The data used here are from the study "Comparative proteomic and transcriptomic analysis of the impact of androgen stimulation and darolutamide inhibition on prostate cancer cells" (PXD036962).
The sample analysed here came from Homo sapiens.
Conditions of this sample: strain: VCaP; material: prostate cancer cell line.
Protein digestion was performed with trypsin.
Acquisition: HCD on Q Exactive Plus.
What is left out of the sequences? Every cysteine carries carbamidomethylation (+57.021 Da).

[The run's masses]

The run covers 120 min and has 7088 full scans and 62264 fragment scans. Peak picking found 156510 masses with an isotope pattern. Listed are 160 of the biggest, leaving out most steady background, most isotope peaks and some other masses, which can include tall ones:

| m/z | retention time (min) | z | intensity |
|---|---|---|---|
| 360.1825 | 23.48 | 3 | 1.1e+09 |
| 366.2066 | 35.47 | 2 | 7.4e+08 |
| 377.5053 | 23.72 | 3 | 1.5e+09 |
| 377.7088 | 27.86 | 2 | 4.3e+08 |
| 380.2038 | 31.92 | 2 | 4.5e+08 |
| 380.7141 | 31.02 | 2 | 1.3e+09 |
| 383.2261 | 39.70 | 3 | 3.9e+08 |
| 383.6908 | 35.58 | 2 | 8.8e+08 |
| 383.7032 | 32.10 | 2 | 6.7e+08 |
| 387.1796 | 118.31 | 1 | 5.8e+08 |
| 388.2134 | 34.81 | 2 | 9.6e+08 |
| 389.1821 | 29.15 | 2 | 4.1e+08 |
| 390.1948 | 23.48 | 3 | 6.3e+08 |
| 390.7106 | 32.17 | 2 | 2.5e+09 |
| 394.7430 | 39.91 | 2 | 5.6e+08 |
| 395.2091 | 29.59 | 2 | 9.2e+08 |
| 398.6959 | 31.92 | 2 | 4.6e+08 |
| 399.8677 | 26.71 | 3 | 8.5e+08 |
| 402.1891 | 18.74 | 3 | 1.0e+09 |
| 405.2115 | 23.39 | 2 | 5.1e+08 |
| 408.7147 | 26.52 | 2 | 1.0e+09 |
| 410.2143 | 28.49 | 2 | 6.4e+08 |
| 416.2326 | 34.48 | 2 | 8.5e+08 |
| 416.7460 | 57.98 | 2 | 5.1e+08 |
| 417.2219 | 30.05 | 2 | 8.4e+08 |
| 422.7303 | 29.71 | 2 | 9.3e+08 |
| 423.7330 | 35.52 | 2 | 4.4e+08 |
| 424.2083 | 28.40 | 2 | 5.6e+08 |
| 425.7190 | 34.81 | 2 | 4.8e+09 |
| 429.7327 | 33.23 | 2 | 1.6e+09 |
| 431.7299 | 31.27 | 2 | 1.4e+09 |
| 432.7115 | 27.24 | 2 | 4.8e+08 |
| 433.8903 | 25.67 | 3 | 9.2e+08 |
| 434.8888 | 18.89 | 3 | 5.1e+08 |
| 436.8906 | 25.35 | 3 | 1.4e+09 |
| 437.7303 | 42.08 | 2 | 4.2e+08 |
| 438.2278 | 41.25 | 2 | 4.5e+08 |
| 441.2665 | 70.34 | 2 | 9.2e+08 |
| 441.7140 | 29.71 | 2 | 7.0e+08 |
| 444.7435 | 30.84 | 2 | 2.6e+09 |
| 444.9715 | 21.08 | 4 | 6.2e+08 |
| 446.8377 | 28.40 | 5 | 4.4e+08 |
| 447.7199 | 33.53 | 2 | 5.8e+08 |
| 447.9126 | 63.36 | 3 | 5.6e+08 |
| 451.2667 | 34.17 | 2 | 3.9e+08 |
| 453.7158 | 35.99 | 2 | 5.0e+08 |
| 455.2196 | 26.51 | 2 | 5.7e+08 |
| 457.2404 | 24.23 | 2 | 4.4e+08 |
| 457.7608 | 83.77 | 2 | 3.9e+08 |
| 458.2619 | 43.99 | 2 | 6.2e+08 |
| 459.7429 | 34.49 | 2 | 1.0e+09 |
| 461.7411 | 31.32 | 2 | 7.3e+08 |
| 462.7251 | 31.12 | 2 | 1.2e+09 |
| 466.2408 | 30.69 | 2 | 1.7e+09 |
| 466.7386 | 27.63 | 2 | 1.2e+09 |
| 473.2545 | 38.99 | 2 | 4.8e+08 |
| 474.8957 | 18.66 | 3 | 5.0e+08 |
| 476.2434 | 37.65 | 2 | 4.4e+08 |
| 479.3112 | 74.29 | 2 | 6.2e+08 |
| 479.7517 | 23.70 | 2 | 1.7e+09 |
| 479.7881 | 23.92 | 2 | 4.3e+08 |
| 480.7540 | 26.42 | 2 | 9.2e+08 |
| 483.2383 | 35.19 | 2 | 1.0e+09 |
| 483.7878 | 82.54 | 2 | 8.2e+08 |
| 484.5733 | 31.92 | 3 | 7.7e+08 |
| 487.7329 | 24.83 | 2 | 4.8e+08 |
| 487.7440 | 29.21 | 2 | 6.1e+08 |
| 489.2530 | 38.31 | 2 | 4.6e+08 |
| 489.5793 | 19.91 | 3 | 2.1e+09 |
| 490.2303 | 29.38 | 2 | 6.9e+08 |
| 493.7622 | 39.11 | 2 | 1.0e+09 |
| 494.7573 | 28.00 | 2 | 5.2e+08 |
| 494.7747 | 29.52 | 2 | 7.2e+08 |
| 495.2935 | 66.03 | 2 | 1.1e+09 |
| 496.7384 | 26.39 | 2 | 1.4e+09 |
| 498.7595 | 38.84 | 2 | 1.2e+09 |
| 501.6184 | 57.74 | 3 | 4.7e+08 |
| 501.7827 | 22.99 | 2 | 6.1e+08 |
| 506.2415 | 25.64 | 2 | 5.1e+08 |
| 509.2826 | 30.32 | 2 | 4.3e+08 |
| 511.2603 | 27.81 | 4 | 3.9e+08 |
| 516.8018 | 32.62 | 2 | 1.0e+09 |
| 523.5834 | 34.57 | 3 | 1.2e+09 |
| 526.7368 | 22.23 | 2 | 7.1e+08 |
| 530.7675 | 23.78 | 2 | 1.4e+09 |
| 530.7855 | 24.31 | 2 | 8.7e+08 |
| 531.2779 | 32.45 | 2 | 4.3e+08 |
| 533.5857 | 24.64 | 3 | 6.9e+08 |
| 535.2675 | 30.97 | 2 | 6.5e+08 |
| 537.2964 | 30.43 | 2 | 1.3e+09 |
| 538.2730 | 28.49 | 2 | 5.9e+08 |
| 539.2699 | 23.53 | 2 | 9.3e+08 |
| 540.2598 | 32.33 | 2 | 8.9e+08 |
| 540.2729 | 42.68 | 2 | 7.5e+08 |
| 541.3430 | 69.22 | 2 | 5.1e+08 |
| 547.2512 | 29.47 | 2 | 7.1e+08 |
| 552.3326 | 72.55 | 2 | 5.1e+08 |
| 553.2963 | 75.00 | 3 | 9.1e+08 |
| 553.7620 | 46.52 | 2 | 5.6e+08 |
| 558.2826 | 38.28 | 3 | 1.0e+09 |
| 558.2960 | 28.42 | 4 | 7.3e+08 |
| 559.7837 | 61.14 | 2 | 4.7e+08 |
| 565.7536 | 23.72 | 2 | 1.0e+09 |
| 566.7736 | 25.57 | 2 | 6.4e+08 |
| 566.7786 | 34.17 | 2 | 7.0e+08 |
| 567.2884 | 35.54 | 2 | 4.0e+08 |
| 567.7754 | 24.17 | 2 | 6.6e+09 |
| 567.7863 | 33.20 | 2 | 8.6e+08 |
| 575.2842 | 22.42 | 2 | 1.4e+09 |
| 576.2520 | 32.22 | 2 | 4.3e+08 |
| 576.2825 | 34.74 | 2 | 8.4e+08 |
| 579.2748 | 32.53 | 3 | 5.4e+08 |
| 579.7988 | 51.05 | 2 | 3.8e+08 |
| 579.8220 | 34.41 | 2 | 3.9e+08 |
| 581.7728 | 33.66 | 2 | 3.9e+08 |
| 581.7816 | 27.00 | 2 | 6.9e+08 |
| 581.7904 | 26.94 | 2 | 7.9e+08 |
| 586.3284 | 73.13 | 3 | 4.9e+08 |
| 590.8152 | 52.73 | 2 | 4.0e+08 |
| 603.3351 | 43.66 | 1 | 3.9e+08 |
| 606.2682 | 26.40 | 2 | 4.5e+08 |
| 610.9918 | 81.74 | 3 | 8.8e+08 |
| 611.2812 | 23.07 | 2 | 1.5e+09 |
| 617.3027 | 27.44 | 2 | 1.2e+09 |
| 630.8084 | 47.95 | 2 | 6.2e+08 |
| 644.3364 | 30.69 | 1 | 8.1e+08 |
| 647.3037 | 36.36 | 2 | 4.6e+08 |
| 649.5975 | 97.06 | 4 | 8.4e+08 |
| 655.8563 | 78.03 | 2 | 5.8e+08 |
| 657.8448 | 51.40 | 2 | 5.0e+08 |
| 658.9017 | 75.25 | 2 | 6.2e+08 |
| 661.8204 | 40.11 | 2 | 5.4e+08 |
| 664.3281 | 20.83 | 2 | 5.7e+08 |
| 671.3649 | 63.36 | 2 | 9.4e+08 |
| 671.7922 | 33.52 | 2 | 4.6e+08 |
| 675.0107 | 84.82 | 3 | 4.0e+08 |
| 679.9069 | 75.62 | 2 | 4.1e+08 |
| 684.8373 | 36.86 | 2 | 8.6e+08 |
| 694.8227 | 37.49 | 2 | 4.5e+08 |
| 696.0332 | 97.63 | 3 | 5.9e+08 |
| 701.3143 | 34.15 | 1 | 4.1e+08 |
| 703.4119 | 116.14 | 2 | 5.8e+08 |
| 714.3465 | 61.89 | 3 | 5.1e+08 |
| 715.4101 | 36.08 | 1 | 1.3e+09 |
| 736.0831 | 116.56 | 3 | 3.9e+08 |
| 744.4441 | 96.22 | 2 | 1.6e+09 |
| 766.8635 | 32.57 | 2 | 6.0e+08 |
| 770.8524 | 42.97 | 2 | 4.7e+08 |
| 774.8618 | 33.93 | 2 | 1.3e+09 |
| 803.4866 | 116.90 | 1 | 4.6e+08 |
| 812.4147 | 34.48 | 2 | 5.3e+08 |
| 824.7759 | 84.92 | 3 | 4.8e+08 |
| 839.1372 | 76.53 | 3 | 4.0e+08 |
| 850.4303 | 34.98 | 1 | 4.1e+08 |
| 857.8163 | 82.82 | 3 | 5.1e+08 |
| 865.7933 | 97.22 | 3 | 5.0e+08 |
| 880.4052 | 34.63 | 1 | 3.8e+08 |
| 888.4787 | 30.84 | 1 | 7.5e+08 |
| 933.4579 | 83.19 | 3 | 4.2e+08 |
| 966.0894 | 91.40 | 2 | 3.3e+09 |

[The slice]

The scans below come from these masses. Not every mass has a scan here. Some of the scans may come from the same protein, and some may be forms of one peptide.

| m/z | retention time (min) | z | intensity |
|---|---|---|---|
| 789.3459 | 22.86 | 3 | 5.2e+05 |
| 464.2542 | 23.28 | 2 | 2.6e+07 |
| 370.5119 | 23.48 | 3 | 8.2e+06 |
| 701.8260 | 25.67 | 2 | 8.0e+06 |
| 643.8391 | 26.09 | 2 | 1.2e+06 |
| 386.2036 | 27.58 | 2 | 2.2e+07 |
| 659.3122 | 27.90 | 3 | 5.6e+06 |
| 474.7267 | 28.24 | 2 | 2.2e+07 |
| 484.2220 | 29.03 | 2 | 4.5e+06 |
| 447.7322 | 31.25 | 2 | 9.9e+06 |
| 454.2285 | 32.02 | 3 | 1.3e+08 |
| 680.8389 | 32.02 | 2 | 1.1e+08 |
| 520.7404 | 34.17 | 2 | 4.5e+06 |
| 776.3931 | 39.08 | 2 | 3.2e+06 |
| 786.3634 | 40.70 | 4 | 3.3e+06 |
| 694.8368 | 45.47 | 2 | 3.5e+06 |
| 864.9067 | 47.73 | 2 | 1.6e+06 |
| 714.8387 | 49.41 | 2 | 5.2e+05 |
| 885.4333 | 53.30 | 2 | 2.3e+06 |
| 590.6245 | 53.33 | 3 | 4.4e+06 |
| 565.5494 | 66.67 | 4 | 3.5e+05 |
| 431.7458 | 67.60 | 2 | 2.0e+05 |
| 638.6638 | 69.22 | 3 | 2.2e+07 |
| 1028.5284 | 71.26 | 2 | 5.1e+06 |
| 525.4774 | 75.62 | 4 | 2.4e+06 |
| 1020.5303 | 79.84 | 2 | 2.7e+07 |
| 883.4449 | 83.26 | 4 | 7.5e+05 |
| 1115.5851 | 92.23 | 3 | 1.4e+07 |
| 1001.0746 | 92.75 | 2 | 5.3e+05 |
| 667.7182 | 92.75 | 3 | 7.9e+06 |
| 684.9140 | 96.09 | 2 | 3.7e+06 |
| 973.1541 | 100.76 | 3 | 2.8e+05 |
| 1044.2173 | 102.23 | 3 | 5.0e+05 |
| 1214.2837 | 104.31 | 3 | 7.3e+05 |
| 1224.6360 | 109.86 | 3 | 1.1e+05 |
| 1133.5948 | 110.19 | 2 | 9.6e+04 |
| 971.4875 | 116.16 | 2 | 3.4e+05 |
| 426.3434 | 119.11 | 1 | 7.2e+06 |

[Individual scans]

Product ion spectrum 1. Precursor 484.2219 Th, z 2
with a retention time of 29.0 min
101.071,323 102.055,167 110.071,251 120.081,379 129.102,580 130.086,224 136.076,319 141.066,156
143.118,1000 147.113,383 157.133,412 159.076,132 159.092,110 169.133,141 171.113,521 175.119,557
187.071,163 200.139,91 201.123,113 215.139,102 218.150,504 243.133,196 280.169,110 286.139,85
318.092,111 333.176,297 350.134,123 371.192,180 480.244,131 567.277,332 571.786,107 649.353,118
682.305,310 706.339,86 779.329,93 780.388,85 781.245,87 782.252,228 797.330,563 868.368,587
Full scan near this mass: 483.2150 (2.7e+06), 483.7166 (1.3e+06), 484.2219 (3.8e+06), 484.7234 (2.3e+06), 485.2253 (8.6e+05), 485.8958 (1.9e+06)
Fragment matches: {"147.11": "y1", "218.15": "y2", "333.18": "y3", "480.24": "y4", "567.28": "y5", "682.31": "y6", "797.33": "y7", "868.37": "y8", "171.11": "b2", "286.14": "b3", "129.10": "y1-H2O", "130.09": "y1-NH3", "200.14": "y2-H2O", "201.12": "y2-NH3", "143.12": "a2", "159.08": "internal-AD-CO", "187.07": "internal-AD", "318.09": "internal-DN[Deamidated]S", "350.13": "internal-N[Deamidated]SF", "120.08": "imm(F)"}
Hits:
1) VADN[Deamidated]SFDAK - 99%
From: Nucleolar and coiled-body phosphoprotein 1 (NOLC1, Q14978)

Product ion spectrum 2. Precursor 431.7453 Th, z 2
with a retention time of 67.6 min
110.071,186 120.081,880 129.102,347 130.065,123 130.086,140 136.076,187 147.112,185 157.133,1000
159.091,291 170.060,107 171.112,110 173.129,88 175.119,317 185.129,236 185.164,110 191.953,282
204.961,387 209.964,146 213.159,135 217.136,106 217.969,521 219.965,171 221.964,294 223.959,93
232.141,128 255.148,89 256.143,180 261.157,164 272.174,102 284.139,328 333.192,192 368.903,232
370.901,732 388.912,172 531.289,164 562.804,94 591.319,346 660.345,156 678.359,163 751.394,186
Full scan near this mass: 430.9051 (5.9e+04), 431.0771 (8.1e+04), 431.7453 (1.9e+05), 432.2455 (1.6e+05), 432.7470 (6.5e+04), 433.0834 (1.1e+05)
Fragment matches: {"147.11": "y1", "333.19": "y2", "531.29": "y4", "678.36": "y5", "185.13": "b2", "129.10": "y1-H2O", "130.09": "y1-NH3", "660.35": "y5-H2O", "157.13": "a2", "120.08": "imm(F)", "159.09": "imm(W)"}
Hits:
1) ALFTPWK - 50%
From: Alpha-1,6-mannosylglycoprotein 6-beta-N-acetylglucosaminyltransferase A (MGAT5, Q09328), if the peptide is right

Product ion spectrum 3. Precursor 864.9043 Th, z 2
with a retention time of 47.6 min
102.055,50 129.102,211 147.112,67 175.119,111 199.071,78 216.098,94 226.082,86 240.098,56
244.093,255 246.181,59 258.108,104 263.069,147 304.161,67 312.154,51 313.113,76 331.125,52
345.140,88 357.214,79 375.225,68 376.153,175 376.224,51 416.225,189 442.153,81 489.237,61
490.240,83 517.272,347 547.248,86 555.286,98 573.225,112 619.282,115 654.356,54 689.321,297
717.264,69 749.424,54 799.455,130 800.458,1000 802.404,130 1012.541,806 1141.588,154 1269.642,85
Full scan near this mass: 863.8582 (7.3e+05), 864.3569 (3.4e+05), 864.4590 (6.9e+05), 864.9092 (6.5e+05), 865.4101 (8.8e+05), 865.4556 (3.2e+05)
Fragment matches: {"175.12": "y1", "416.23": "y4", "517.27": "y5", "689.32": "y7", "802.40": "y8", "1012.54": "y10", "1141.59": "y11", "1269.64": "y12", "244.09": "b2", "331.13": "b3", "717.26": "b6", "226.08": "b2-H2O", "313.11": "b3-H2O", "442.15": "b4-H2O", "216.10": "a2", "240.10": "internal-EQ-H2O", "258.11": "internal-EQ", "345.14": "internal-SEQ", "102.06": "imm(E)"}
Hits:
1) NESEQEPLLGDTPGSR - 99%
From: Major facilitator superfamily domain-containing protein 8 (MFSD8, Q8NHS3)

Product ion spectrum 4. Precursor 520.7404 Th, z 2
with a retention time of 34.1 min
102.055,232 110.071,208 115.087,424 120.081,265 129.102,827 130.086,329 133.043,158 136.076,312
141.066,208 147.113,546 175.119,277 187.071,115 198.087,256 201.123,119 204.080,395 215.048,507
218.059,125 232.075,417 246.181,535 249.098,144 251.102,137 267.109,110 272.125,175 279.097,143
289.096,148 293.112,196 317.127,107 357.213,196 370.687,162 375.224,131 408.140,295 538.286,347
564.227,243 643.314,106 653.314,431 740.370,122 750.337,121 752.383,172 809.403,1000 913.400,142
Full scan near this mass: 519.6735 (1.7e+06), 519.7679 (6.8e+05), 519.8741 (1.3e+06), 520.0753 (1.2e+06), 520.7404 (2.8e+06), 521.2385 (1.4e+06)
Fragment matches: {"147.11": "y1", "246.18": "y2", "375.22": "y3", "538.29": "y4", "653.31": "y5", "752.38": "y6", "809.40": "y7", "232.08": "b2", "289.10": "b3", "129.10": "y1-H2O", "130.09": "y1-NH3", "357.21": "y3-H2O", "204.08": "a2", "218.06": "internal-CG", "251.10": "internal-DY-CO", "272.13": "internal-GVD", "279.10": "internal-DY", "293.11": "internal-YE", "317.13": "internal-CGV", "408.14": "internal-DYE", "102.06": "imm(E)", "133.04": "imm(C(cam))", "136.08": "imm(Y)"}
Hits:
1) ACGVDYEVK - 99%
From: Beta-arrestin-1 (ARRB1, P49407)

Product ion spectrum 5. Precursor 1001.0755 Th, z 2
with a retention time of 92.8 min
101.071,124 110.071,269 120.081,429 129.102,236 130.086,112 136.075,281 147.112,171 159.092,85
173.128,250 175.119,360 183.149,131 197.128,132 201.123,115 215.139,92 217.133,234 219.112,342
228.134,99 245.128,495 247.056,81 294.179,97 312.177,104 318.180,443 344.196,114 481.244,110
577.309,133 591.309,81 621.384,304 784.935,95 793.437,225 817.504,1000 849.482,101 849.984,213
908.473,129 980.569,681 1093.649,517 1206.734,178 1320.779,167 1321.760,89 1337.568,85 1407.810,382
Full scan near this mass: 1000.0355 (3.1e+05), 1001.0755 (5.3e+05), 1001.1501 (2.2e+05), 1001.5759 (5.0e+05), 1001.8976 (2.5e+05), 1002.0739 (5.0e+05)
Fragment matches: {"175.12": "y1", "312.18": "y2", "621.38": "y5", "817.50": "y7", "980.57": "y8", "1093.65": "y9", "1206.73": "y10", "1320.78": "y11", "1407.81": "y12", "219.11": "b2", "318.18": "b3", "481.24": "b4", "173.13": "internal-LS-CO", "197.13": "internal-PV", "201.12": "internal-LS", "228.13": "internal-NL", "294.18": "internal-PVP", "110.07": "imm(H)", "120.08": "imm(F)", "136.08": "imm(Y)"}
Hits:
1) AFVYLSNLLYPVPLVHR - 99%
From: Kinesin-like protein KIF1A (KIF1A, Q12756)

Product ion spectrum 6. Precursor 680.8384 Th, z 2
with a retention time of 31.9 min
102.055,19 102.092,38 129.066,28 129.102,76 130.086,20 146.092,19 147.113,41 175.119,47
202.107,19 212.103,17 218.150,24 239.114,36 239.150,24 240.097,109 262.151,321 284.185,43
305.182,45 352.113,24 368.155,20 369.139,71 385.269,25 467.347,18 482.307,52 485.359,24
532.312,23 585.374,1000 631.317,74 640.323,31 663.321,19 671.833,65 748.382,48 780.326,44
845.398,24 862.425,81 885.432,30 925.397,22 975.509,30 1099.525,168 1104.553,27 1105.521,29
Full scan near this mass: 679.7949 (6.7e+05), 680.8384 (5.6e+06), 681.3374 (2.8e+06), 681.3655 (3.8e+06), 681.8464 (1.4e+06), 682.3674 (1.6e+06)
Fragment matches: {"175.12": "y1", "262.15": "y2", "885.43": "b7", "1099.53": "b9", "239.15": "b2-NH3", "671.83": "precursor-H2O++", "102.06": "imm(E)"}
Hits:
1) VREEEIEVDSR - 95%
From: Nucleolar and coiled-body phosphoprotein 1 (NOLC1, Q14978)
Probably mixed in: QQEINSENLSAK [z=2] - y1 147.11, y2 218.15, y3 305.18, y5 532.31, y7 748.38, y8 862.43, y9 975.51, y10 1104.55

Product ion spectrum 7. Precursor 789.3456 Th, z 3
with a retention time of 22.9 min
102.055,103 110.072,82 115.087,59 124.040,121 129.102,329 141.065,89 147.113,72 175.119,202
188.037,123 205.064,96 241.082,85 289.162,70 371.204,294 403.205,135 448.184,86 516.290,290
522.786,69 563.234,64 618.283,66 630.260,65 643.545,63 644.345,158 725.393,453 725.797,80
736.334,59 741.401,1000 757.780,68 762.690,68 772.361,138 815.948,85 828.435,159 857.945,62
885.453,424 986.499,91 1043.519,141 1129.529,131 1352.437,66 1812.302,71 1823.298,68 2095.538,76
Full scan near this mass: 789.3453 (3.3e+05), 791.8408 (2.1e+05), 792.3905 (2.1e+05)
Fragment matches: {"175.12": "y1", "289.16": "y2", "403.21": "y3", "516.29": "y4", "644.35": "y5", "741.40": "y6", "371.20": "y6++", "828.44": "y7", "885.45": "y8", "986.50": "y9", "1043.52": "y10", "205.06": "b2", "448.18": "b4", "141.07": "b2-CH4SO", "102.06": "imm(E)"}
Hits:
1) GM[Oxidation]KDDKEEEEDGTGSPQLNNR with an M+1 precursor - 99%
From: Beta-arrestin-1 (ARRB1, P49407)

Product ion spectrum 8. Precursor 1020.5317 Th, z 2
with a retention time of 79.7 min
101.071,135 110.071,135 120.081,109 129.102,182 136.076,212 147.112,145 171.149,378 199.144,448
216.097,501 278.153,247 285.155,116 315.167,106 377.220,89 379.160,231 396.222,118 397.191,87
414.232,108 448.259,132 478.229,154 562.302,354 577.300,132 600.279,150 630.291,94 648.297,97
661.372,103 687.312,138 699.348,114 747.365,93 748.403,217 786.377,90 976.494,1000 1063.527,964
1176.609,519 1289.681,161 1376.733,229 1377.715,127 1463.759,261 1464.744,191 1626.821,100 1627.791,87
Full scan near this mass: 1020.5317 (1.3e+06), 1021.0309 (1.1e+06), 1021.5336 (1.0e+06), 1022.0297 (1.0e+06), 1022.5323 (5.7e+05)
Fragment matches: {"147.11": "y1", "278.15": "y2", "377.22": "y3", "448.26": "y4", "562.30": "y5", "661.37": "y6", "748.40": "y7", "976.49": "y9", "1063.53": "y10", "1176.61": "y11", "1289.68": "y12", "1376.73": "y13", "1463.76": "y14", "1626.82": "y15", "199.14": "b2", "414.23": "b4", "577.30": "b5", "129.10": "y1-H2O", "396.22": "b4-H2O", "171.15": "a2", "216.10": "internal-SQ", "285.16": "internal-VNA", "315.17": "internal-VSQ", "379.16": "internal-SQY", "478.23": "internal-VSQY", "600.28": "internal-PMSVNA", "101.07": "imm(Q)", "136.08": "imm(Y)"}
Hits:
1) VVSQYSSLLSPMSVNAVMK - 99%
From: T-complex protein 1 subunit delta (CCT4, P50991)

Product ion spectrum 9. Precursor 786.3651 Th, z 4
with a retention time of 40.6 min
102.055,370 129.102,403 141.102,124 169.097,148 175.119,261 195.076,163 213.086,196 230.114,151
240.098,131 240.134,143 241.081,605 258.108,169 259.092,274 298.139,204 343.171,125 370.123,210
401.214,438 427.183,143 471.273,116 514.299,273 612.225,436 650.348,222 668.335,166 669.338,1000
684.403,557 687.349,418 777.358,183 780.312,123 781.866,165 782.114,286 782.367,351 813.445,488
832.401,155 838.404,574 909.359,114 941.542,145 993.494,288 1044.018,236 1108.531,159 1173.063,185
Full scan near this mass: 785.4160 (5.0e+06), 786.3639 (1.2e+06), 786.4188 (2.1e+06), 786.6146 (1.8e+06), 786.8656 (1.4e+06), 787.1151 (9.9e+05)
Fragment matches: {"175.12": "y1", "401.21": "y3", "514.30": "y4", "684.40": "y6", "813.45": "y7", "941.54": "y8", "471.27": "y8++", "650.35": "y11++", "993.49": "y17++", "1044.02": "y18++", "1108.53": "y19++", "1173.06": "y20++", "782.37": "y20+++", "838.40": "y22+++", "258.11": "b2", "240.10": "b2-H2O", "241.08": "b2-NH3", "370.12": "b3-NH3", "612.23": "b5-H2O", "780.31": "b7-H2O", "909.36": "b8-H2O", "230.11": "a2", "781.87": "precursor-H2O++++", "141.10": "internal-PA-CO", "169.10": "internal-PA", "259.09": "internal-EE", "298.14": "internal-PAE", "427.18": "internal-PAEE", "102.06": "imm(E)", "782.11": "precursor-H2O++++ iso1"}
Hits:
1) QEEENPAEETGEEKQDTQEKEGILPER - 99%
From: Alpha-endosulfine (ENSA, O43768)

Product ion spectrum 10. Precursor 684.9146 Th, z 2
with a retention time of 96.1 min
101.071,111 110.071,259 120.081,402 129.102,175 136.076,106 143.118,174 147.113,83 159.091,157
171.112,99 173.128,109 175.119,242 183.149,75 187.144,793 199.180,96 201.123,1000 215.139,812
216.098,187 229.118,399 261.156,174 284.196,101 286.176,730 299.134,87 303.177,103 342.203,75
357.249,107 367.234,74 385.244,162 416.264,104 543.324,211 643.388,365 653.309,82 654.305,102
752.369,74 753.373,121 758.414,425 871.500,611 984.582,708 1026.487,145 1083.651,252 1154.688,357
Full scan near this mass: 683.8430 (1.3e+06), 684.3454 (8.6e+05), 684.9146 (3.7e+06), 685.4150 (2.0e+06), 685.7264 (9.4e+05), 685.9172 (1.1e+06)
Fragment matches: {"175.12": "y1", "303.18": "y2", "416.26": "y3", "643.39": "y5", "758.41": "y6", "871.50": "y7", "984.58": "y8", "1083.65": "y9", "1154.69": "y10", "215.14": "b2", "286.18": "b3", "385.24": "b4", "367.23": "b4-H2O", "187.14": "a2", "357.25": "a4", "143.12": "internal-AV-CO", "171.11": "internal-AV", "201.12": "internal-LD-CO", "229.12": "internal-LD", "284.20": "internal-LAV", "342.20": "internal-LLD", "101.07": "imm(Q)"}
Hits:
1) TLAVLLDNILQR - 99%
From: Alpha-1,6-mannosylglycoprotein 6-beta-N-acetylglucosaminyltransferase A (MGAT5, Q09328)

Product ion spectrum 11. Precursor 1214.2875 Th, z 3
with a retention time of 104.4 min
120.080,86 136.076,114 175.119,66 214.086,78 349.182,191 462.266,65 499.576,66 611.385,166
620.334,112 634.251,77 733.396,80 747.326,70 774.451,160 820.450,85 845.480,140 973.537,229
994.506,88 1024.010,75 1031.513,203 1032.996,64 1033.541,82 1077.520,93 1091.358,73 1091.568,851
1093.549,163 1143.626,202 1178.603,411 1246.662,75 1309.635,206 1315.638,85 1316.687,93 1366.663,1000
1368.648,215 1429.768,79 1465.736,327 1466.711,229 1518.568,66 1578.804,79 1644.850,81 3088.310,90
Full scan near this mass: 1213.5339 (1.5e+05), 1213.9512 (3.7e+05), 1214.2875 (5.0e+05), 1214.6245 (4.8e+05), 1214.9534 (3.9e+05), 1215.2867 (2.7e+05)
Fragment matches: {"175.12": "y1", "349.18": "y3", "462.27": "y4", "620.33": "y6", "820.45": "y8", "994.51": "y10", "1091.57": "y11", "1178.60": "y12", "1309.64": "y13", "1366.66": "y14", "1465.74": "y15", "1578.80": "y16", "611.39": "b5", "774.45": "b6", "845.48": "b7", "973.54": "b8", "1644.85": "b15", "1031.51": "b19++", "136.08": "imm(Y)"}
Hits:
1) LRDLLYAQGLGDITDMTNALVGMSPSSSLSALSSR with an M+1 precursor - 99%
From: Kinesin-like protein KIF1A (KIF1A, Q12756)

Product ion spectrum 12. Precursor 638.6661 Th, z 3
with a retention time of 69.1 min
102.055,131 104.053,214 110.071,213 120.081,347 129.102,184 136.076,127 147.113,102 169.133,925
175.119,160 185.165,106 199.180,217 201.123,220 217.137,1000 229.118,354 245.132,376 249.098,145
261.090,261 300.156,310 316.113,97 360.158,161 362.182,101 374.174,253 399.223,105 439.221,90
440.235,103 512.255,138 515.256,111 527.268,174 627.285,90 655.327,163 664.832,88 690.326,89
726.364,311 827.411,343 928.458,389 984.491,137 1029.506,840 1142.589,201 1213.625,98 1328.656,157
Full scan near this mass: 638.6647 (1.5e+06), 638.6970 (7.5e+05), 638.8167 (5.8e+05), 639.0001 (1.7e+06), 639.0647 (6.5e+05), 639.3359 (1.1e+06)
Fragment matches: {"175.12": "y1", "440.24": "y3", "527.27": "y4", "655.33": "y5", "726.36": "y6", "827.41": "y7", "928.46": "y8", "1029.51": "y9", "515.26": "y9++", "1142.59": "y10", "1213.63": "y11", "1328.66": "y12", "664.83": "y12++", "245.13": "b2", "374.17": "b3", "217.14": "a2", "261.09": "internal-ME", "300.16": "internal-DAI", "399.22": "internal-IVDA", "102.06": "imm(E)", "104.05": "imm(M)", "110.07": "imm(H)"}
Hits:
1) IMEIVDAITTTAQSHQR - 45%
2) IMEVIDAITTTAQSHQR - 40%
More than one peptide fits the precursor and some of the fragments.
From: ATP-dependent 6-phosphofructokinase, muscle type (PFKM, P08237), if the peptide is right

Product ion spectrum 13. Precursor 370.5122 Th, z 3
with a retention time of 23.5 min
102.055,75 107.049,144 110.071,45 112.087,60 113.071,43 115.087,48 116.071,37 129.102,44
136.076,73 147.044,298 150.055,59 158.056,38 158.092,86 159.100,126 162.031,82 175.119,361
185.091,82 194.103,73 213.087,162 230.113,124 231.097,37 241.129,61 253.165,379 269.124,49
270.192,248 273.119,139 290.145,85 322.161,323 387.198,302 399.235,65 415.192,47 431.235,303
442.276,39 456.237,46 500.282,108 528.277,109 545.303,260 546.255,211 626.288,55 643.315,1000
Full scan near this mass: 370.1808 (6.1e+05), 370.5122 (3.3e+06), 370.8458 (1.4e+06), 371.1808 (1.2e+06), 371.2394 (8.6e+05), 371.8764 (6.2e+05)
Fragment matches: {"175.12": "y1", "399.24": "b3", "528.28": "b4", "322.16": "b5++", "158.09": "y1-NH3", "269.12": "b2-NH3", "102.06": "a1", "500.28": "a4", "112.09": "imm(R-NH3)", "136.08": "imm(Y)"}
Hits:
1) [Formyl]-TRIEDEYR - 70%
From: Junction-mediating and -regulatory protein (JMY, Q8N9B5), if the peptide is right

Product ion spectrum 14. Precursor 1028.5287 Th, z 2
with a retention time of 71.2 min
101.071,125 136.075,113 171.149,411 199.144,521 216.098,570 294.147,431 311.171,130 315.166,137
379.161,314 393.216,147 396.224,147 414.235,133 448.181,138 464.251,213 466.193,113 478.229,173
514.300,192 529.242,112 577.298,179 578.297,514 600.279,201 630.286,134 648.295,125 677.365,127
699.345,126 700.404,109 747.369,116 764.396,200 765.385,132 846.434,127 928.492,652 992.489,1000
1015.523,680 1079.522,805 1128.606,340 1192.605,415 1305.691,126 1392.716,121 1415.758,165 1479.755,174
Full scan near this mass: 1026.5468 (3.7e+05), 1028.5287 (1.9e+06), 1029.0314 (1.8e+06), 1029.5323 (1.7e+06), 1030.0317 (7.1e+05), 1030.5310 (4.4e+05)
Compared with scan 8, the neutral mass is about 15.99 Da heavier. Shared peaks include scan 8's b2, b4 and b5. Moved by the same mass: scan 8's y2 to 294.15, y3 to 393.22, y4 to 464.25, y5 to 578.30, y6 to 677.37.
Fragment matches: {"294.15": "y2", "393.22": "y3", "464.25": "y4", "578.30": "y5", "677.37": "y6", "764.40": "y7", "992.49": "y9", "1079.52": "y10", "1192.61": "y11", "1305.69": "y12", "1392.72": "y13", "1479.76": "y14", "199.14": "b2", "414.24": "b4", "577.30": "b5", "514.30": "y5-CH4SO", "747.37": "y7-NH3", "928.49": "y9-CH4SO", "1015.52": "y10-CH4SO", "1128.61": "y11-CH4SO", "1415.76": "y14-CH4SO", "396.22": "b4-H2O", "846.43": "b8-H2O", "171.15": "a2", "216.10": "internal-SQ", "315.17": "internal-VSQ", "379.16": "internal-SQY", "466.19": "internal-SQYS", "478.23": "internal-VSQY", "529.24": "internal-PMSVN", "600.28": "internal-PMSVNA", "101.07": "imm(Q)", "136.08": "imm(Y)"}
Hits:
1) VVSQYSSLLSPMSVNAVM[Oxidation]K - 99%
From: T-complex protein 1 subunit delta (CCT4, P50991)

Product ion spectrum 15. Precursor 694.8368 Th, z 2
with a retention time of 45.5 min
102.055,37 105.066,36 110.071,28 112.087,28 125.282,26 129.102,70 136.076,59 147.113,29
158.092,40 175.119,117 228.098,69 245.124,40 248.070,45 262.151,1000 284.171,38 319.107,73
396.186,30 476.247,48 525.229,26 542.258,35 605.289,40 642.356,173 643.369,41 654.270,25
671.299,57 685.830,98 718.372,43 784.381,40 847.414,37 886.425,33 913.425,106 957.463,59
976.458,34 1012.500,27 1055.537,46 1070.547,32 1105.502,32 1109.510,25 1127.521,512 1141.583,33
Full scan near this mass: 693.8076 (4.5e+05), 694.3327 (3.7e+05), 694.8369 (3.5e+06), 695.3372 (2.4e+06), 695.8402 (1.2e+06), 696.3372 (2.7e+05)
Relative to scan 6, this peptide measures about 28.00 Da heavier. The peaks in common include that scan's y1 and y2. Shifted by that mass: scan 6's b7 to 913.43, b9 to 1127.52.
Fragment matches: {"175.12": "y1", "262.15": "y2", "476.25": "y4", "605.29": "y5", "718.37": "y6", "847.41": "y7", "976.46": "y8", "1105.50": "y9", "284.17": "b2", "542.26": "b4", "671.30": "b5", "784.38": "b6", "913.43": "b7", "1012.50": "b8", "1127.52": "b9", "158.09": "y1-NH3", "245.12": "y2-NH3", "396.19": "b3-NH3", "525.23": "b4-NH3", "654.27": "b5-NH3", "1109.51": "b9-H2O", "685.83": "precursor-H2O++", "102.06": "imm(E)", "112.09": "imm(R-NH3)"}
Hits:
1) [Formyl]-VREEEIEVDSR - 85%
From: Nucleolar and coiled-body phosphoprotein 1 (NOLC1, Q14978)

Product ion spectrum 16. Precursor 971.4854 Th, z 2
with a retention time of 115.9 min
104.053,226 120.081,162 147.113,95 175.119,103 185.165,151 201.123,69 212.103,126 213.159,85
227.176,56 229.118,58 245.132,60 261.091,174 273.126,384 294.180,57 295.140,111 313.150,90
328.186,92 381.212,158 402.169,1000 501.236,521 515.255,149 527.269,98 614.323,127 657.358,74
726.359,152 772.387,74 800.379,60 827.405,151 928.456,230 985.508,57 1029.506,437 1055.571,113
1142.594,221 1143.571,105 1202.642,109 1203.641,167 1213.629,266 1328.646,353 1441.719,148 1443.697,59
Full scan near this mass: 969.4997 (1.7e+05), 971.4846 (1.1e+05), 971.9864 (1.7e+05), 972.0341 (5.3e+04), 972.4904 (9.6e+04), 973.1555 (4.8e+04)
Fragment matches: {"175.12": "y1", "527.27": "y4", "726.36": "y6", "827.41": "y7", "928.46": "y8", "1029.51": "y9", "515.26": "y9++", "1142.59": "y10", "1213.63": "y11", "1328.65": "y12", "1441.72": "y13", "273.13": "b2", "402.17": "b3", "501.24": "b4", "614.32": "b5", "800.38": "b7", "245.13": "a2", "772.39": "a7", "185.17": "internal-VI-CO", "201.12": "internal-EV-CO", "213.16": "internal-VI", "229.12": "internal-EV", "261.09": "internal-ME", "328.19": "internal-VID", "104.05": "imm(M)"}
Hits:
1) [Formyl]-IMEVIDAITTTAQSHQR - 90%
From: ATP-dependent 6-phosphofructokinase, liver type (PFKL, P17858)

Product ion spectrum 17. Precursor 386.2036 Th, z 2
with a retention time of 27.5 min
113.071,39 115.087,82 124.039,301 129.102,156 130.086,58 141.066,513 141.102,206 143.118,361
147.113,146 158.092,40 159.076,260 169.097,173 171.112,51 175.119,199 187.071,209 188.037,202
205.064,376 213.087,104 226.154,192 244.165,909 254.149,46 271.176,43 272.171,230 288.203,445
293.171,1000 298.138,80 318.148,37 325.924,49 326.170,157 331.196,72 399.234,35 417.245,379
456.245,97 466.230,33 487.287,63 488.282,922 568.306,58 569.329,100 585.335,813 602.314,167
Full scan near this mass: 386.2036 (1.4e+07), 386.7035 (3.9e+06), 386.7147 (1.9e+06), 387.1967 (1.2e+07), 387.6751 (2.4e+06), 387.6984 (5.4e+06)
Fragment matches: {"175.12": "y1", "288.20": "y2", "417.25": "y3", "488.28": "y4", "585.34": "y5", "293.17": "y5++", "187.07": "b2", "158.09": "y1-NH3", "271.18": "y2-NH3", "399.23": "y3-H2O", "568.31": "y5-NH3", "159.08": "a2", "141.10": "internal-PA-CO", "169.10": "internal-PA", "213.09": "internal-DP", "298.14": "internal-PAE"}
Hits:
1) ADPAELR - 99%
From: Electrogenic aspartate/glutamate antiporter SLC25A13, mitochondrial (SLC25A13, Q9UJS0)

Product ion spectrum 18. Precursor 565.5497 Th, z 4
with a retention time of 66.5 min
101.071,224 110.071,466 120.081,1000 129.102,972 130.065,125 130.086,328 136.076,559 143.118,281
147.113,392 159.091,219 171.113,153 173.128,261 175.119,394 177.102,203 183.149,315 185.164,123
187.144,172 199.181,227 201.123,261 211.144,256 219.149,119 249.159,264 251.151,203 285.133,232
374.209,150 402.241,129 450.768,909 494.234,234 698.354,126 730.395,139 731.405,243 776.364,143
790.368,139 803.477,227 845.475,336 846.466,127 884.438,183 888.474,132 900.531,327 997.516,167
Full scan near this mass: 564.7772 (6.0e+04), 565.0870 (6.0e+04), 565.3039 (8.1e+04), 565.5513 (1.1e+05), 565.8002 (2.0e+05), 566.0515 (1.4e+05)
Fragment matches: {"147.11": "y1", "698.35": "y6", "884.44": "y7", "997.52": "y8", "251.15": "b2", "494.23": "b4", "776.36": "b7", "129.10": "y1-H2O", "130.09": "y1-NH3", "374.21": "internal-PLY", "101.07": "imm(Q)", "110.07": "imm(H)", "136.08": "imm(Y)", "159.09": "imm(W)"}
Hits:
1) LHQDPGQPLYILWNAHTQK - 90%
From: C-myc promoter-binding protein (DENND4A, Q7Z401)

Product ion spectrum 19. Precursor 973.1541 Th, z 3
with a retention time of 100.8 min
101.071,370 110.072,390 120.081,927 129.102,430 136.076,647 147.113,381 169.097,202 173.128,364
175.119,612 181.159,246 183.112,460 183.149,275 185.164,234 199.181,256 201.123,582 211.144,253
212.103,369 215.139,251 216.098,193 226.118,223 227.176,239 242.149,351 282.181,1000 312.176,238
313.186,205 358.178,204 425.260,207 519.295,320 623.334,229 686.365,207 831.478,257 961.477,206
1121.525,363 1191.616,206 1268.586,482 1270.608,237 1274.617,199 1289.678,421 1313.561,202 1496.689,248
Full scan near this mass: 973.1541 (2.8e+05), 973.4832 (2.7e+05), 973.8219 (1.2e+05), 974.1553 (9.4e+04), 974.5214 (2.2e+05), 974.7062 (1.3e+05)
Fragment matches: {"175.12": "y1", "312.18": "y2", "425.26": "y3", "686.37": "y5", "961.48": "y7", "1121.53": "y8", "1268.59": "y9", "1496.69": "y11", "201.12": "b2", "183.11": "b2-H2O", "282.18": "b3-H2O", "173.13": "a2", "242.15": "internal-LQ", "313.19": "internal-LQA", "101.07": "imm(Q)", "110.07": "imm(H)", "120.08": "imm(F)", "136.08": "imm(Y)"}
Hits:
1) VTVLQASSISAEYADIFCQFNFIHR with an M+1 precursor - 90%
From: Kinesin-like protein KIF1A (KIF1A, Q12756)

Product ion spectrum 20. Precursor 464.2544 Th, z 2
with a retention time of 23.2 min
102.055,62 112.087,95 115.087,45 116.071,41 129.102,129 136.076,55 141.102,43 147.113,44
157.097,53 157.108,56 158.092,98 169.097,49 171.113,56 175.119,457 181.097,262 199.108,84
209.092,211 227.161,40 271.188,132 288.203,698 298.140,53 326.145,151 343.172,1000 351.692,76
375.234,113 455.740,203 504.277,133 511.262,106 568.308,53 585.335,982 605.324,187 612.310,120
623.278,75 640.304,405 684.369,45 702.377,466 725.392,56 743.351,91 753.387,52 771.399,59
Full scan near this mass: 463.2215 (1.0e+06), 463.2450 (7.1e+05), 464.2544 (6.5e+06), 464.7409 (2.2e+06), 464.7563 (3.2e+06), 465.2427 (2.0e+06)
Relative to scan 17, this peptide measures about 156.10 Da heavier. Recurring here: that scan's y1, y2 and y5. Moved by the same mass: scan 17's b2 to 343.17 (b3 here).
Fragment matches: {"175.12": "y1", "288.20": "y2", "585.34": "y5", "771.40": "y7", "343.17": "b3", "511.26": "b5", "640.30": "b6", "753.39": "b7", "157.11": "y1-H2O", "158.09": "y1-NH3", "568.31": "y5-NH3", "326.15": "b3-NH3", "623.28": "b6-NH3", "612.31": "a6", "725.39": "a7", "455.74": "precursor-NH3++", "141.10": "internal-PA-CO", "169.10": "internal-PA", "298.14": "internal-PAE", "102.06": "imm(E)", "112.09": "imm(R-NH3)"}
Hits:
1) RADPAELR - 99%
From: Electrogenic aspartate/glutamate antiporter SLC25A13, mitochondrial (SLC25A13, Q9UJS0)

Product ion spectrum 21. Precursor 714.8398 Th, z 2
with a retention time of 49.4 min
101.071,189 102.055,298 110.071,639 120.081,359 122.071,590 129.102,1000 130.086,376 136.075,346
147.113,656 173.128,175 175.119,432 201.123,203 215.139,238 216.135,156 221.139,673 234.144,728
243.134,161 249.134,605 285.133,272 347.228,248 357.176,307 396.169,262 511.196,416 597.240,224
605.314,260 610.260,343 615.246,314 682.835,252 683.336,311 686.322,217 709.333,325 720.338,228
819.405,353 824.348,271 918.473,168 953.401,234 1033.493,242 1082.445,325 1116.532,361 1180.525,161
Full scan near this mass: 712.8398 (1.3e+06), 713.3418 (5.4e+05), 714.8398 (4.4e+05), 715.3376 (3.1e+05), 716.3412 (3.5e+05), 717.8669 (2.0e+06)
Fragment matches: {"147.11": "y1", "234.14": "y2", "347.23": "y3", "605.31": "y5", "720.34": "y6", "819.41": "y7", "918.47": "y8", "1033.49": "y9", "396.17": "b3", "511.20": "b4", "610.26": "b5", "709.33": "b6", "953.40": "b8", "1082.45": "b9", "129.10": "y1-H2O", "130.09": "y1-NH3", "216.14": "y2-H2O", "173.13": "internal-LS-CO", "201.12": "internal-LS", "215.14": "internal-EL-CO", "243.13": "internal-EL", "102.06": "imm(E)", "110.07": "imm(H)"}
Hits:
1) [Formyl]-HVMDVVDEELSK - 85%
From: Lon protease homolog, mitochondrial (LONP1, P36776)

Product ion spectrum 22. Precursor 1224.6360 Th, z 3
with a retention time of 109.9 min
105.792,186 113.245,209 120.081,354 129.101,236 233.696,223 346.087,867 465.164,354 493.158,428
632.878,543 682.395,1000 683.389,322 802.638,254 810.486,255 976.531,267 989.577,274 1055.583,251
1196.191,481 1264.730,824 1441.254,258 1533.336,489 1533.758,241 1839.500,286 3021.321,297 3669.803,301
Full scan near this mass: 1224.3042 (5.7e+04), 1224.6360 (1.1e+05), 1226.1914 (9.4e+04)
Fragment matches: {"682.40": "y7", "810.49": "y8", "632.88": "y12++", "1196.19": "y23++", "1533.34": "y30++", "346.09": "b3", "493.16": "b4", "465.16": "a4", "120.08": "imm(F)"}
Hits:
1) DDDFLGGAECSLGQIVSSQ[Deamidated]VLTLPLMLKPGKPAGR with an M+1 precursor - 30%
2) DDDFLGGAECSLGQ[Deamidated]IVSSQVLTLPLMLKPGKPAGR with an M+1 precursor - 25%
From: Copine-1 (CPNE1, Q99829), if the peptide is right

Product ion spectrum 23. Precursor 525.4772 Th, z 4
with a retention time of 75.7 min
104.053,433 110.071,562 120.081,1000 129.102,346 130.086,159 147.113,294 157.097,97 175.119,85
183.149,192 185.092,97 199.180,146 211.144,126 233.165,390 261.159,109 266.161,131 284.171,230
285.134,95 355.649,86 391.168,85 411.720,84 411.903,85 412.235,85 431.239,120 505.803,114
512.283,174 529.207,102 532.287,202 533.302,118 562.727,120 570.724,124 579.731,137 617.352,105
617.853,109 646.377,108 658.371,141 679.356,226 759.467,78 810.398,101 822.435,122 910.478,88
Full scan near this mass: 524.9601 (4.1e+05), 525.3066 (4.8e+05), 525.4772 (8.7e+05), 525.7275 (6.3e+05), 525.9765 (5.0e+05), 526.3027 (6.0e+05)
Fragment matches: {"147.11": "y1", "284.17": "y2", "431.24": "y3", "532.29": "y4", "679.36": "y5", "810.40": "y6", "185.09": "b2", "355.65": "b6++", "391.17": "b7++", "529.21": "b9++", "579.73": "b10++", "129.10": "y1-H2O", "130.09": "y1-NH3", "266.16": "y2-H2O", "570.72": "b10-H2O++", "157.10": "a2", "285.13": "internal-FH", "104.05": "imm(M)", "110.07": "imm(H)", "120.08": "imm(F)"}
Hits:
1) PSQMEHAM[Oxidation]ETMMFTFHK - 95%
From: Protein S100-A10 (S100A10, P60903)

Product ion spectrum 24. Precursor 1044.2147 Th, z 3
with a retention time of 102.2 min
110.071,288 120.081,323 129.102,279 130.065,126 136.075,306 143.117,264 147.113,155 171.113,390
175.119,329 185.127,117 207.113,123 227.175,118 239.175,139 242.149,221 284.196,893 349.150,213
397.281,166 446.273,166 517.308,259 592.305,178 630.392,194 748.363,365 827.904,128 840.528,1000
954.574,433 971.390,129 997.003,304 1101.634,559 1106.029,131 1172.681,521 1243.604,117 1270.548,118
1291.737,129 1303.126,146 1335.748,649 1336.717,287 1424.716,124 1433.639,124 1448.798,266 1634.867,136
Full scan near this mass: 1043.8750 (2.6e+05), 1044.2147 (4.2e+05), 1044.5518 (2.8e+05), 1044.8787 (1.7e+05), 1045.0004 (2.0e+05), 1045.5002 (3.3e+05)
Fragment matches: {"175.12": "y1", "446.27": "y4", "517.31": "y5", "630.39": "y6", "840.53": "y8", "954.57": "y9", "1101.63": "y10", "1172.68": "y11", "1335.75": "y12", "1303.13": "y23++", "171.11": "b2", "284.20": "b3", "397.28": "b4", "748.36": "b14++", "143.12": "a2", "185.13": "internal-LA", "227.18": "internal-IL", "242.15": "internal-LQ", "110.07": "imm(H)", "120.08": "imm(F)", "136.08": "imm(Y)"}
Hits:
1) GILLQAASDKDMHDWLYAFNPLLAGTIR with an M+1 precursor - 99%
From: Kinesin-like protein KIF1A (KIF1A, Q12756)

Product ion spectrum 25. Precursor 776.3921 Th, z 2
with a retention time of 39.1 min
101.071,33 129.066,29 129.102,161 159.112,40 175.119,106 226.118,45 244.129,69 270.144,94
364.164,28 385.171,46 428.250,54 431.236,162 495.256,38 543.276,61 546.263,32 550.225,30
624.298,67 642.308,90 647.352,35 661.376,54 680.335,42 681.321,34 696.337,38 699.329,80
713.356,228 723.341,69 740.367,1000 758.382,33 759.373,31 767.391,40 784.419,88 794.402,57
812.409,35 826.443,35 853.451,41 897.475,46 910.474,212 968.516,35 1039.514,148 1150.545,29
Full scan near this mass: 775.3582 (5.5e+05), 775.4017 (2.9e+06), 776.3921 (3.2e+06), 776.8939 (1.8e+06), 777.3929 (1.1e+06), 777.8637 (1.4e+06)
Fragment matches: {"175.12": "y1", "681.32": "y5", "794.40": "y6", "758.38": "b8", "740.37": "b8-H2O", "853.45": "b9-H2O", "680.34": "b13-H2O++", "767.39": "precursor-H2O++"}
Hits:
1) KEDLAGGSLEDYVR - 60%
From: GTPase IMAP family member 6 (GIMAP6, Q6P9H5), if the peptide is right

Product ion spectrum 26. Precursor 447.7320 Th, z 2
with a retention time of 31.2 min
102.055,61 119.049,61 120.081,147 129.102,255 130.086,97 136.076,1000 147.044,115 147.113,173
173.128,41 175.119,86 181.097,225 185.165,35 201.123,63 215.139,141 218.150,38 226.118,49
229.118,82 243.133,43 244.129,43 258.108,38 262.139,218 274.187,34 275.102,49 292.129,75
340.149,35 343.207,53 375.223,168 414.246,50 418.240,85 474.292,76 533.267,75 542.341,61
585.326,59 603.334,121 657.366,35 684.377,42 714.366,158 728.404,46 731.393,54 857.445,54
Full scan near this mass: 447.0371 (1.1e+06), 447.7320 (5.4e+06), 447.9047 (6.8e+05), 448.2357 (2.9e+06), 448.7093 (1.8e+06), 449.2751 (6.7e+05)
Fragment matches: {"147.11": "y1", "262.14": "y2", "375.22": "y3", "474.29": "y4", "603.33": "y5", "731.39": "y6", "292.13": "b2", "129.10": "y1-H2O", "130.09": "y1-NH3", "244.13": "y2-H2O", "585.33": "y5-H2O", "714.37": "y6-NH3", "275.10": "b2-NH3", "201.12": "internal-EV-CO", "229.12": "internal-EV", "258.11": "internal-QE", "102.06": "imm(E)", "136.08": "imm(Y)"}
Hits:
1) YQEVLDK - 99%
From: RING finger protein 214 (RNF214, Q8ND24)
Probably mixed in: LEEIEADKAPAR [z=3] - y1 175.12, b2 243.13, y3 343.21, y4 414.25, y5 542.34, y6 657.37, y7 728.40, y8 857.45

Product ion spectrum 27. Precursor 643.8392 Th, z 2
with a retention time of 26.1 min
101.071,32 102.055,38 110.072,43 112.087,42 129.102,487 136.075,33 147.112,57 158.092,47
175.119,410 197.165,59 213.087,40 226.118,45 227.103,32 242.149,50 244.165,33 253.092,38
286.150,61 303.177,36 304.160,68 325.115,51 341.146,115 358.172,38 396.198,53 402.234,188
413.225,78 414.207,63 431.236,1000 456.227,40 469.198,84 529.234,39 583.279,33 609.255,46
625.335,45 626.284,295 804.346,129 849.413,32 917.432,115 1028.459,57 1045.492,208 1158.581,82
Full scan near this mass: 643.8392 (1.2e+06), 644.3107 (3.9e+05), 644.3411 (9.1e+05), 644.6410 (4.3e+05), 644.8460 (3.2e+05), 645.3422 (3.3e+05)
Fragment matches: {"175.12": "y1", "304.16": "y2", "804.35": "y6", "917.43": "y7", "1045.49": "y8", "1158.58": "y9", "158.09": "y1-NH3", "286.15": "y2-H2O", "1028.46": "y8-NH3", "101.07": "imm(Q)", "102.06": "imm(E)", "112.09": "imm(R-NH3)"}
Hits:
1) KIQINQEEER - 99%
From: RNA-binding protein 34 (RBM34, P42696)

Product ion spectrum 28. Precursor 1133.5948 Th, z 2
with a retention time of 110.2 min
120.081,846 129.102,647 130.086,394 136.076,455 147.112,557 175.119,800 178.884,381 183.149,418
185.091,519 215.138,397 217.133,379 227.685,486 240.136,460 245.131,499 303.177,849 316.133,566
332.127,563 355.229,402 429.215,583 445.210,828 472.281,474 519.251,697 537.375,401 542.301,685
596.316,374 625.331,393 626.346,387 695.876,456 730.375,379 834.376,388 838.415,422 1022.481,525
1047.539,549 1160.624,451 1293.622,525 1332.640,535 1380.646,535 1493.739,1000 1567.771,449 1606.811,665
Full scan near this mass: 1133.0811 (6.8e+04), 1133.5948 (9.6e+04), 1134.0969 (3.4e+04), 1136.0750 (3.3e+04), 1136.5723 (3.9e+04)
Fragment matches: {"175.12": "y1", "303.18": "y3", "519.25": "y5", "1022.48": "y10", "1293.62": "y13", "1380.65": "y14", "1493.74": "y15", "1606.81": "y16", "215.14": "b2", "332.13": "internal-PSM[Oxidation]", "445.21": "internal-LPSM[Oxidation]"}
Hits:
1) TLPSM[Oxidation]LILSGLTAGMLMTDAGR with an M+1 precursor - 90%
From: 1-acyl-sn-glycerol-3-phosphate acyltransferase epsilon (AGPAT5, Q9NUQ2)

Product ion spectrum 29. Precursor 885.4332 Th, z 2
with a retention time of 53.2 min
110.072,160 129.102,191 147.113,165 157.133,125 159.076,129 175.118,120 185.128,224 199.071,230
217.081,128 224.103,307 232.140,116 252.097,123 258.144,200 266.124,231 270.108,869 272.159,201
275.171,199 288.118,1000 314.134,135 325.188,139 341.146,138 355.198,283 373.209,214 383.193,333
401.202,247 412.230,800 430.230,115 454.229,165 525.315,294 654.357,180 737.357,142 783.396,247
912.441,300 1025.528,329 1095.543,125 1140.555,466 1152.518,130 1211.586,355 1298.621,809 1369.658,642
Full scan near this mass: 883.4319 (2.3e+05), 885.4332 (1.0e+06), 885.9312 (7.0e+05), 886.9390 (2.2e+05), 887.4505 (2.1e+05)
Fragment matches: {"147.11": "y1", "275.17": "y2", "412.23": "y3", "525.32": "y4", "654.36": "y5", "783.40": "y6", "912.44": "y7", "1025.53": "y8", "1140.56": "y9", "1211.59": "y10", "1298.62": "y11", "1369.66": "y12", "217.08": "b2", "288.12": "b3", "401.20": "b4", "129.10": "y1-H2O", "258.14": "y2-NH3", "199.07": "b2-H2O", "270.11": "b3-H2O", "383.19": "b4-H2O", "454.23": "b5-H2O", "373.21": "a4", "157.13": "internal-AL-CO", "159.08": "internal-SA", "185.13": "internal-AL", "266.12": "internal-HQ", "272.16": "internal-SAL", "110.07": "imm(H)"}
Hits:
1) ESALASADLEEEIHQK - 99%
From: RNA-binding protein 34 (RBM34, P42696)

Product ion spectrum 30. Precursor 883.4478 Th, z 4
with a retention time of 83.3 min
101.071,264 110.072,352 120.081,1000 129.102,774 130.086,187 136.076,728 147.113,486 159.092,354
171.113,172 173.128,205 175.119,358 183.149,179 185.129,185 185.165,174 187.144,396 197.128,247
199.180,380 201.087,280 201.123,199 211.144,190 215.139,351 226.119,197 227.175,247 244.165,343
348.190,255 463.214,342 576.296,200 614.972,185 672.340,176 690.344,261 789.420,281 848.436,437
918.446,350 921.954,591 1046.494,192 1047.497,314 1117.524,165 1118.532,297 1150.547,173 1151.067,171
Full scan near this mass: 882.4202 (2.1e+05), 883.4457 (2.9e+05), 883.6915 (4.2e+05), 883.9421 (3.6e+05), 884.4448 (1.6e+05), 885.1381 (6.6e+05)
Fragment matches: {"147.11": "y1", "348.19": "y4", "463.21": "y5", "576.30": "y6", "690.34": "y7", "789.42": "y8", "918.45": "y9", "1047.50": "y10", "1118.53": "y11", "215.14": "b2", "848.44": "b16++", "921.95": "b17++", "614.97": "b17+++", "1150.55": "b22++", "129.10": "y1-H2O", "130.09": "y1-NH3", "672.34": "y7-H2O", "197.13": "b2-H2O", "187.14": "a2", "244.17": "a3", "171.11": "internal-IG", "185.13": "internal-LA", "201.09": "internal-AE", "101.07": "imm(Q)", "110.07": "imm(H)", "120.08": "imm(F)"}
Hits:
1) TIGTKPVAHIDQFTADM[Oxidation]LGSAELAEEVNLN[Deamidated]GSGK - 90%
From: T-complex protein 1 subunit delta (CCT4, P50991)

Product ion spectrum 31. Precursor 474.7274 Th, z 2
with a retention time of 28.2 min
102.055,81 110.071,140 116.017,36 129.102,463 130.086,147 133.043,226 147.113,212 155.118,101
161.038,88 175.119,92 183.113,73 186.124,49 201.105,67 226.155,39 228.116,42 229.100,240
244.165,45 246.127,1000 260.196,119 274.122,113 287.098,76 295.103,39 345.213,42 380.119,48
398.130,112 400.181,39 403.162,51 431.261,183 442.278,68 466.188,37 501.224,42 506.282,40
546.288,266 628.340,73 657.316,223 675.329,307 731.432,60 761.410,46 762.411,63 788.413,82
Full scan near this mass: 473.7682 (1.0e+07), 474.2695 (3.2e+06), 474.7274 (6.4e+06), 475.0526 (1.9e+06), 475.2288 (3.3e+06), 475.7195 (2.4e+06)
Fragment matches: {"147.11": "y1", "260.20": "y2", "431.26": "y4", "546.29": "y5", "675.33": "y6", "788.41": "y7", "274.12": "b2", "403.16": "b3", "129.10": "y1-H2O", "130.09": "y1-NH3", "657.32": "y6-H2O", "133.04": "a1", "246.13": "a2", "287.10": "internal-N[Deamidated]GN", "400.18": "internal-N[Deamidated]GNL", "102.06": "imm(E)"}
Hits:
1) CLEN[Deamidated]GNLK - 99%
From: Dehydrogenase/reductase SDR family member 7 (DHRS7, Q9Y394)

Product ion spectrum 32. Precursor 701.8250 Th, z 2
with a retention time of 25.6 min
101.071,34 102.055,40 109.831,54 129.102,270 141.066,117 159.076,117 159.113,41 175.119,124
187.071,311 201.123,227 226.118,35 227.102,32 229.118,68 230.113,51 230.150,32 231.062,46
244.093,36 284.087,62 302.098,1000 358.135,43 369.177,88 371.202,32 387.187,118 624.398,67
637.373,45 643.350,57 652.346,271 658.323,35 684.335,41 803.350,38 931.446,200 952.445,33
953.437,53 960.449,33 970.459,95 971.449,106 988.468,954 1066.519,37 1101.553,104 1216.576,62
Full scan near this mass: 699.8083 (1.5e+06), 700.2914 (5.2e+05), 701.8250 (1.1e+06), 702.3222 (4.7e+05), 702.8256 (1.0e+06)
Fragment matches: {"230.15": "y2", "803.35": "y8", "931.45": "y9", "988.47": "y10", "1101.55": "y11", "1216.58": "y12", "187.07": "b2", "302.10": "b3", "129.10": "y1-H2O", "970.46": "y10-H2O", "971.45": "y10-NH3", "284.09": "b3-H2O", "159.08": "a2", "201.12": "internal-DL-CO", "229.12": "internal-DL", "231.06": "internal-DD", "244.09": "internal-NE", "358.14": "internal-GGNE", "102.06": "imm(E)"}
Hits:
1) ADDLGKGGNEEST[Dehydrated]K - 15%
2) ADDLGKGGNEES[Dehydrated]TK - 5%
3) ADDLGKGGNE[Dehydrated]ESTK - 5%
4) ADDLGKGGNEE[Dehydrated]STK - 5%
Positional isomers that this scan does not fully resolve.
From: Superoxide dismutase [Cu-Zn] (SOD1, P00441), if the peptide is right

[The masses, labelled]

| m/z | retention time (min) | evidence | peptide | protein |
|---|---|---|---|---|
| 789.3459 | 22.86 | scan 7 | GM[Oxidation]KDDKEEEEDGTGSPQLNNR with an M+1 precursor | ARRB1 |
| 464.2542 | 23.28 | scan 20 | RADPAELR | SLC25A13 |
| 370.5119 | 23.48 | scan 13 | [Formyl]-TRIEDEYR (uncertain) | JMY, if the peptide is right |
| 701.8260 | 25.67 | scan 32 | ADDLGKGGNEEST[Dehydrated]K (only a guess) | SOD1, if the peptide is right |
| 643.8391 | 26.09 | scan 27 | KIQINQEEER | RBM34 |
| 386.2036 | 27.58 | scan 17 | ADPAELR | SLC25A13 |
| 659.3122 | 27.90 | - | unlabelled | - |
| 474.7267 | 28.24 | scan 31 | CLEN[Deamidated]GNLK | DHRS7 |
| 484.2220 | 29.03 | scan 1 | VADN[Deamidated]SFDAK | NOLC1 |
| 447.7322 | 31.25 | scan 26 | YQEVLDK | RNF214 |
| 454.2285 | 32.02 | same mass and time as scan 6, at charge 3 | VREEEIEVDSR | NOLC1 |
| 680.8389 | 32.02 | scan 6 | VREEEIEVDSR | NOLC1 |
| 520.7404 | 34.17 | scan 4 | ACGVDYEVK | ARRB1 |
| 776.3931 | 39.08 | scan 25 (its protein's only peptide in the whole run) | KEDLAGGSLEDYVR (uncertain) | GIMAP6, if the peptide is right (rests on one peptide) |
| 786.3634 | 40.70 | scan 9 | QEEENPAEETGEEKQDTQEKEGILPER | ENSA |
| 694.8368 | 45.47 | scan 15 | [Formyl]-VREEEIEVDSR | NOLC1 |
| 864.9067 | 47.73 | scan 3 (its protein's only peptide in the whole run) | NESEQEPLLGDTPGSR | MFSD8 (rests on one peptide) |
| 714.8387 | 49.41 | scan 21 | [Formyl]-HVMDVVDEELSK | LONP1 |
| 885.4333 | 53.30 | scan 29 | ESALASADLEEEIHQK | RBM34 |
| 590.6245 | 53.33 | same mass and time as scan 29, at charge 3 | ESALASADLEEEIHQK | RBM34 |
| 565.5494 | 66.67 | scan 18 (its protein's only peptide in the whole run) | LHQDPGQPLYILWNAHTQK | DENND4A (rests on one peptide) |
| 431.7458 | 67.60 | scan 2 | ALFTPWK (uncertain) | MGAT5, if the peptide is right |
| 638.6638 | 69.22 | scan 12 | IMEIVDAITTTAQSHQR (only a guess) | PFKM, if the peptide is right |
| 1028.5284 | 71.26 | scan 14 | VVSQYSSLLSPMSVNAVM[Oxidation]K | CCT4 |
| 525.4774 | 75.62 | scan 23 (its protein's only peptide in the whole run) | PSQMEHAM[Oxidation]ETMMFTFHK | S100A10 (rests on one peptide) |
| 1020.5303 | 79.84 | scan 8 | VVSQYSSLLSPMSVNAVMK | CCT4 |
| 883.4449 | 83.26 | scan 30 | TIGTKPVAHIDQFTADM[Oxidation]LGSAELAEEVNLN[Deamidated]GSGK | CCT4 |
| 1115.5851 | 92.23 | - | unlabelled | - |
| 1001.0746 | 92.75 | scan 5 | AFVYLSNLLYPVPLVHR | KIF1A |
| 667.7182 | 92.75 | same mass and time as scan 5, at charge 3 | AFVYLSNLLYPVPLVHR | KIF1A |
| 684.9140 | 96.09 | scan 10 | TLAVLLDNILQR | MGAT5 |
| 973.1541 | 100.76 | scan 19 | VTVLQASSISAEYADIFCQFNFIHR with an M+1 precursor | KIF1A |
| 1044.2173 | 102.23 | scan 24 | GILLQAASDKDMHDWLYAFNPLLAGTIR with an M+1 precursor | KIF1A |
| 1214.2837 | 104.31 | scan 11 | LRDLLYAQGLGDITDMTNALVGMSPSSSLSALSSR with an M+1 precursor | KIF1A |
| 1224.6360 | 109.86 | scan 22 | DDDFLGGAECSLGQIVSSQ[Deamidated]VLTLPLMLKPGKPAGR with an M+1 precursor (only a guess) | CPNE1, if the peptide is right |
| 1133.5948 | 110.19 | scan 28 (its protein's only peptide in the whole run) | TLPSM[Oxidation]LILSGLTAGMLMTDAGR with an M+1 precursor | AGPAT5 (rests on one peptide) |
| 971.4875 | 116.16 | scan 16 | [Formyl]-IMEVIDAITTTAQSHQR | PFKL |
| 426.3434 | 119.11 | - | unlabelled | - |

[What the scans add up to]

- Scans 1, 6 and 15: 2 peptides of Nucleolar and coiled-body phosphoprotein 1 (NOLC1, Q14978). These scans cover residues 628-647 of its 699 residues.
- Scans 4 and 7: 2 peptides of Beta-arrestin-1 (ARRB1, P49407). These scans cover residues 139-147 and 398-418 of its 418 residues.
- Scans 5, 11, 19 and 24: 4 peptides of Kinesin-like protein KIF1A (KIF1A, Q12756). These scans cover residues 379-413, 853-869, 1004-1028 and 1650-1677 of its 1690 residues.
- Scans 8, 14 and 30: 2 peptides of T-complex protein 1 subunit delta (CCT4, P50991). These scans cover residues 175-193 and 339-372 of its 539 residues.
- Scans 17 and 20: 2 peptides of Electrogenic aspartate/glutamate antiporter SLC25A13, mitochondrial (SLC25A13, Q9UJS0). These scans cover residues 11-18 of its 675 residues.
- Scans 27 and 29: 2 peptides of RNA-binding protein 34 (RBM34, P42696). These scans cover residues 123-138 and 171-180 of its 430 residues.